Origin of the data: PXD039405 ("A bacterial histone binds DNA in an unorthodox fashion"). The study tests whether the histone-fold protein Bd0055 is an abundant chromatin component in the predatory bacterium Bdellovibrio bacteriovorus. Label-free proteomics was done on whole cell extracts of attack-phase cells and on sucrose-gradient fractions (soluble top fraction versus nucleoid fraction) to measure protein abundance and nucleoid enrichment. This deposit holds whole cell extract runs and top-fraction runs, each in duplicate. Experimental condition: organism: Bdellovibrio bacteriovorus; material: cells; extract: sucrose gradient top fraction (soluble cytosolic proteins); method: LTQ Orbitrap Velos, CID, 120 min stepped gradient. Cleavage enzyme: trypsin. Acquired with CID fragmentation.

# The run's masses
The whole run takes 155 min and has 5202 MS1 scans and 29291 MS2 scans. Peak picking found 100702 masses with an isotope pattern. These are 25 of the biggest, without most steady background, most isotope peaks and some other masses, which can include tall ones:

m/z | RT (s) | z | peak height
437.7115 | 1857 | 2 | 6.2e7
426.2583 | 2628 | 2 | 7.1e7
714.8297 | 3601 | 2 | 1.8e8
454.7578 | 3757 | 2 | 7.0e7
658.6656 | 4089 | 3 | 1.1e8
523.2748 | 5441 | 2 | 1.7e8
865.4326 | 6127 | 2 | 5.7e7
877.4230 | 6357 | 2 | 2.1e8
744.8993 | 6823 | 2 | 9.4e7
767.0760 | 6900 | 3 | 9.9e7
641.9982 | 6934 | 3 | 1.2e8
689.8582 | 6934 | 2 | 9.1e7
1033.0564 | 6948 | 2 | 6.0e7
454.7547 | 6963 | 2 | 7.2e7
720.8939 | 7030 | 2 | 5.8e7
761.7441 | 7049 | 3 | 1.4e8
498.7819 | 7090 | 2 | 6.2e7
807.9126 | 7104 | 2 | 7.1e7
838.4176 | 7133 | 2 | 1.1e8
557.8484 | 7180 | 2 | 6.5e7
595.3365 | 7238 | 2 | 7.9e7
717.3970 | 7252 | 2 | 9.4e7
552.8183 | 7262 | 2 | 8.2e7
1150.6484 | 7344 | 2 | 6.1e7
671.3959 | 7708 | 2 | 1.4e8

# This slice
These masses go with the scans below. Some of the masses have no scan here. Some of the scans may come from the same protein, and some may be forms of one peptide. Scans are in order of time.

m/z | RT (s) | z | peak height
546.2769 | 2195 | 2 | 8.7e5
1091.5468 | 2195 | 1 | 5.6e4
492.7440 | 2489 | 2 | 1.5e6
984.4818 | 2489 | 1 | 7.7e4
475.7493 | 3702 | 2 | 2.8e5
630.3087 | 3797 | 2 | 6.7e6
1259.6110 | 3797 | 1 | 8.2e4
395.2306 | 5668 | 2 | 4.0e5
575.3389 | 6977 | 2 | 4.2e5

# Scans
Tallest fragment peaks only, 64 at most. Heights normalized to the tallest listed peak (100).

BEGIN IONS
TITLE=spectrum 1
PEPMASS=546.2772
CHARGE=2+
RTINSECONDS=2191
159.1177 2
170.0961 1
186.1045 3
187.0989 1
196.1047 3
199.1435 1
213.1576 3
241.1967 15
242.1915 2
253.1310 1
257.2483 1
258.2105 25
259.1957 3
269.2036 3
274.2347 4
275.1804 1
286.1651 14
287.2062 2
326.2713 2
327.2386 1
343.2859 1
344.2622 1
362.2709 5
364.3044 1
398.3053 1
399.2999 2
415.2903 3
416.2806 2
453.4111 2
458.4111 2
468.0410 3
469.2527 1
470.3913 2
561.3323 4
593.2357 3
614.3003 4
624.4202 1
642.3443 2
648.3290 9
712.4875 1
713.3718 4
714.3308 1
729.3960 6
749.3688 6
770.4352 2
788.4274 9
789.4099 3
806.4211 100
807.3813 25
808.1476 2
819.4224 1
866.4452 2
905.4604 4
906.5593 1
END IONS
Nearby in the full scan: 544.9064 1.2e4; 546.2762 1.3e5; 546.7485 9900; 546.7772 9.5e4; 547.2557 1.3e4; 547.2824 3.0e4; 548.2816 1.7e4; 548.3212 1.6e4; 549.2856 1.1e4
Fragment ions: y2 (275.1804) | y6 (648.3290) | y7 (749.3688) | y8 (806.4211) | y9 (905.4604) | b2 (286.1651) | y8-18 (788.4274) | y8-17 (789.4099)
Peptide matches: {"WVGTSQASQK": 0.99}
Source protein: Transcriptional regulator (dctD, Q6MJ90)

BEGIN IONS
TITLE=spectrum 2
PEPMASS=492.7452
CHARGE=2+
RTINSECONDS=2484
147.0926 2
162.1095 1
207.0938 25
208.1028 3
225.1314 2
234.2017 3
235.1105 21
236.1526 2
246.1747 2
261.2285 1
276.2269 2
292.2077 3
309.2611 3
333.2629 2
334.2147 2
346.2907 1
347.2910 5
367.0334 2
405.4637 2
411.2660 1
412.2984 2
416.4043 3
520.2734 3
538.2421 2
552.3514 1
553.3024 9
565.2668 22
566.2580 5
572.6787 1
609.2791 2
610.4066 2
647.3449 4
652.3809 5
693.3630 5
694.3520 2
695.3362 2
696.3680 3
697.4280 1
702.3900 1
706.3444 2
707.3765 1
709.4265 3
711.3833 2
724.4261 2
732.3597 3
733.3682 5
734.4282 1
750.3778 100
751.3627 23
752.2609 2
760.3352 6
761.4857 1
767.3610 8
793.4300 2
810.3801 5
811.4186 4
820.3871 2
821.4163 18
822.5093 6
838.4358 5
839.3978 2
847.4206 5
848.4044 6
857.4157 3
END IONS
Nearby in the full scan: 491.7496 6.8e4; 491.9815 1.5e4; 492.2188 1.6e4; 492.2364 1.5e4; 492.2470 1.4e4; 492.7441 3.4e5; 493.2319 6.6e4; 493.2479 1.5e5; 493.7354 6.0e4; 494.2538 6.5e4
Fragment ions: y2 (246.1747) | y6 (693.3630) | y7 (750.3778) | y8 (821.4163) | b2 (235.1105) | y7-18 (732.3597) | y7-17 (733.3682) | b8-18 (820.3871)
Peptide matches: {"YAGQSMTVK": 0.99}
Source protein: Uncharacterized protein (Bd2383, Q6MKK5)

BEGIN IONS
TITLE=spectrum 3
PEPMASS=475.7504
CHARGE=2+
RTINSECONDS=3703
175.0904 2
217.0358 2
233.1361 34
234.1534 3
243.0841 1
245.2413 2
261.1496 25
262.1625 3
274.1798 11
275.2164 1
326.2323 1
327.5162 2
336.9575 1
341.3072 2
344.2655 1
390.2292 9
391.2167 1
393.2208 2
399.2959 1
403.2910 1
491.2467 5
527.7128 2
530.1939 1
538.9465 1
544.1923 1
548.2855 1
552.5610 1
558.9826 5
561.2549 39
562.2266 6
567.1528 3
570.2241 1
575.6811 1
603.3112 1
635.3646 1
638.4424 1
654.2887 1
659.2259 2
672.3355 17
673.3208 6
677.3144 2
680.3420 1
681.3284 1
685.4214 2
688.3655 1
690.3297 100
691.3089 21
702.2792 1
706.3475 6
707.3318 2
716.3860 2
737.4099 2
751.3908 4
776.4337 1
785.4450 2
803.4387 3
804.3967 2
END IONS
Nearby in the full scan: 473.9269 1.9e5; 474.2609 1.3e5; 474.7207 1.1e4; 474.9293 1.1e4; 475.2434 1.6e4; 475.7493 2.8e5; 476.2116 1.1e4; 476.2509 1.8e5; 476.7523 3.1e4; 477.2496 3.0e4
Fragment ions: y2 (274.1798) | y6 (690.3297) | y7 (803.4387) | b2 (261.1496) | b4 (491.2467) | b5 (548.2855) | b6 (677.3144) | y6-18 (672.3355) | y6-17 (673.3208) | y7-18 (785.4450) | y7-18^2 (393.2208)
Peptide matches: {"FLETGEVR": 0.99}
Source protein: Transcriptional regulator (dctD, Q6MJ90)

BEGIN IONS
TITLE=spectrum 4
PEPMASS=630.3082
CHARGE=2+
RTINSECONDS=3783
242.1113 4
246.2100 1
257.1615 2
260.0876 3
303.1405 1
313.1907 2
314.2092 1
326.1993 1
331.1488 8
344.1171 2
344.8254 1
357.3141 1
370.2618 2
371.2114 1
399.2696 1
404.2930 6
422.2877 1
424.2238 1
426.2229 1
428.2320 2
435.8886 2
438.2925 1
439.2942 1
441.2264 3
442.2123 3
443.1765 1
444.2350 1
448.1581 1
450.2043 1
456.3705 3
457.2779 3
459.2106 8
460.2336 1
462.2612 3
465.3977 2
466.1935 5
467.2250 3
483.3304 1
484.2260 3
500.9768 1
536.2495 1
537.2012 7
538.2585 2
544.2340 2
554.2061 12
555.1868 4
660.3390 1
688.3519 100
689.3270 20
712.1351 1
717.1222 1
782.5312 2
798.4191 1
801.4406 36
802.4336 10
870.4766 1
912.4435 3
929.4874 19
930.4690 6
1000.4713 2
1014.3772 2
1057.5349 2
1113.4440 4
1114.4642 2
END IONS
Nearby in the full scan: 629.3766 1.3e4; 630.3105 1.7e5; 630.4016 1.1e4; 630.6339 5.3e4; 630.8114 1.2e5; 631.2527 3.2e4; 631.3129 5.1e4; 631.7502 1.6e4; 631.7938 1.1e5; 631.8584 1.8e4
Fragment ions: y4 (462.2612) | y6 (688.3519) | y7 (801.4406) | y8 (929.4874) | y10 (1057.5349) | b3 (260.0876) | y4-18 (444.2350) | y8-17 (912.4435) | AQL internal (313.1907) | PESE internal (443.1765) | y7 iso1 (802.4336)
Peptide matches: {"DSGAQLPESEVK": 0.99}
Source protein: Chaperone protein DnaK (dnaK, Q6MNF8)

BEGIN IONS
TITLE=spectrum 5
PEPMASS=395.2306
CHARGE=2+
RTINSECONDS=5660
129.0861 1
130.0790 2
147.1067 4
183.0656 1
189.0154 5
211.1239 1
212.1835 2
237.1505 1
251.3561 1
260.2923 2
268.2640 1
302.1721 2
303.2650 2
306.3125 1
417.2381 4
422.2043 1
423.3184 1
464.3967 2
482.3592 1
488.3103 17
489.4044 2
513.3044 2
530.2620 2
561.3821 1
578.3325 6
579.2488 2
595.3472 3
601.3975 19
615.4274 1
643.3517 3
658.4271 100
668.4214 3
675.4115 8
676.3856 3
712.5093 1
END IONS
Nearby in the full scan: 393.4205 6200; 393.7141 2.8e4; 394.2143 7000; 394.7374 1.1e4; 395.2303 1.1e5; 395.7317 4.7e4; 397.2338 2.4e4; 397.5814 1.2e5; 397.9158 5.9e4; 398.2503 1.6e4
Fragment ions: y4 (488.3103) | y5 (601.3975) | y6 (658.4271) | b5 (530.2620) | b6 (643.3517)
Peptide matches: {"MGIDLIK": 0.99}
Source protein: Uncharacterized protein (Bd1327, Q6MND1)

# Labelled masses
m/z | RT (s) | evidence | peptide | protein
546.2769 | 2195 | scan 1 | WVGTSQASQK | dctD
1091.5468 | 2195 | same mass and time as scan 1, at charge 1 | WVGTSQASQK | dctD
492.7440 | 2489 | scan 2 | YAGQSMTVK | Uncharacterized protein (Q6MKK5)
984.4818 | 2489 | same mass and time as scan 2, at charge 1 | YAGQSMTVK | Uncharacterized protein (Q6MKK5)
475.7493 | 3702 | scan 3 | FLETGEVR | dctD
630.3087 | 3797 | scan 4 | DSGAQLPESEVK | dnaK
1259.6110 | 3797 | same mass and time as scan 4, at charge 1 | DSGAQLPESEVK | dnaK
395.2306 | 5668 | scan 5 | MGIDLIK | Uncharacterized protein (Q6MND1)
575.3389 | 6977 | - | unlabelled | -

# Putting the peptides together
- Scans 1 and 3: 2 peptides of Transcriptional regulator (dctD, Q6MJ90). These scans cover residues 141-150 and 254-261 of its 452 residues.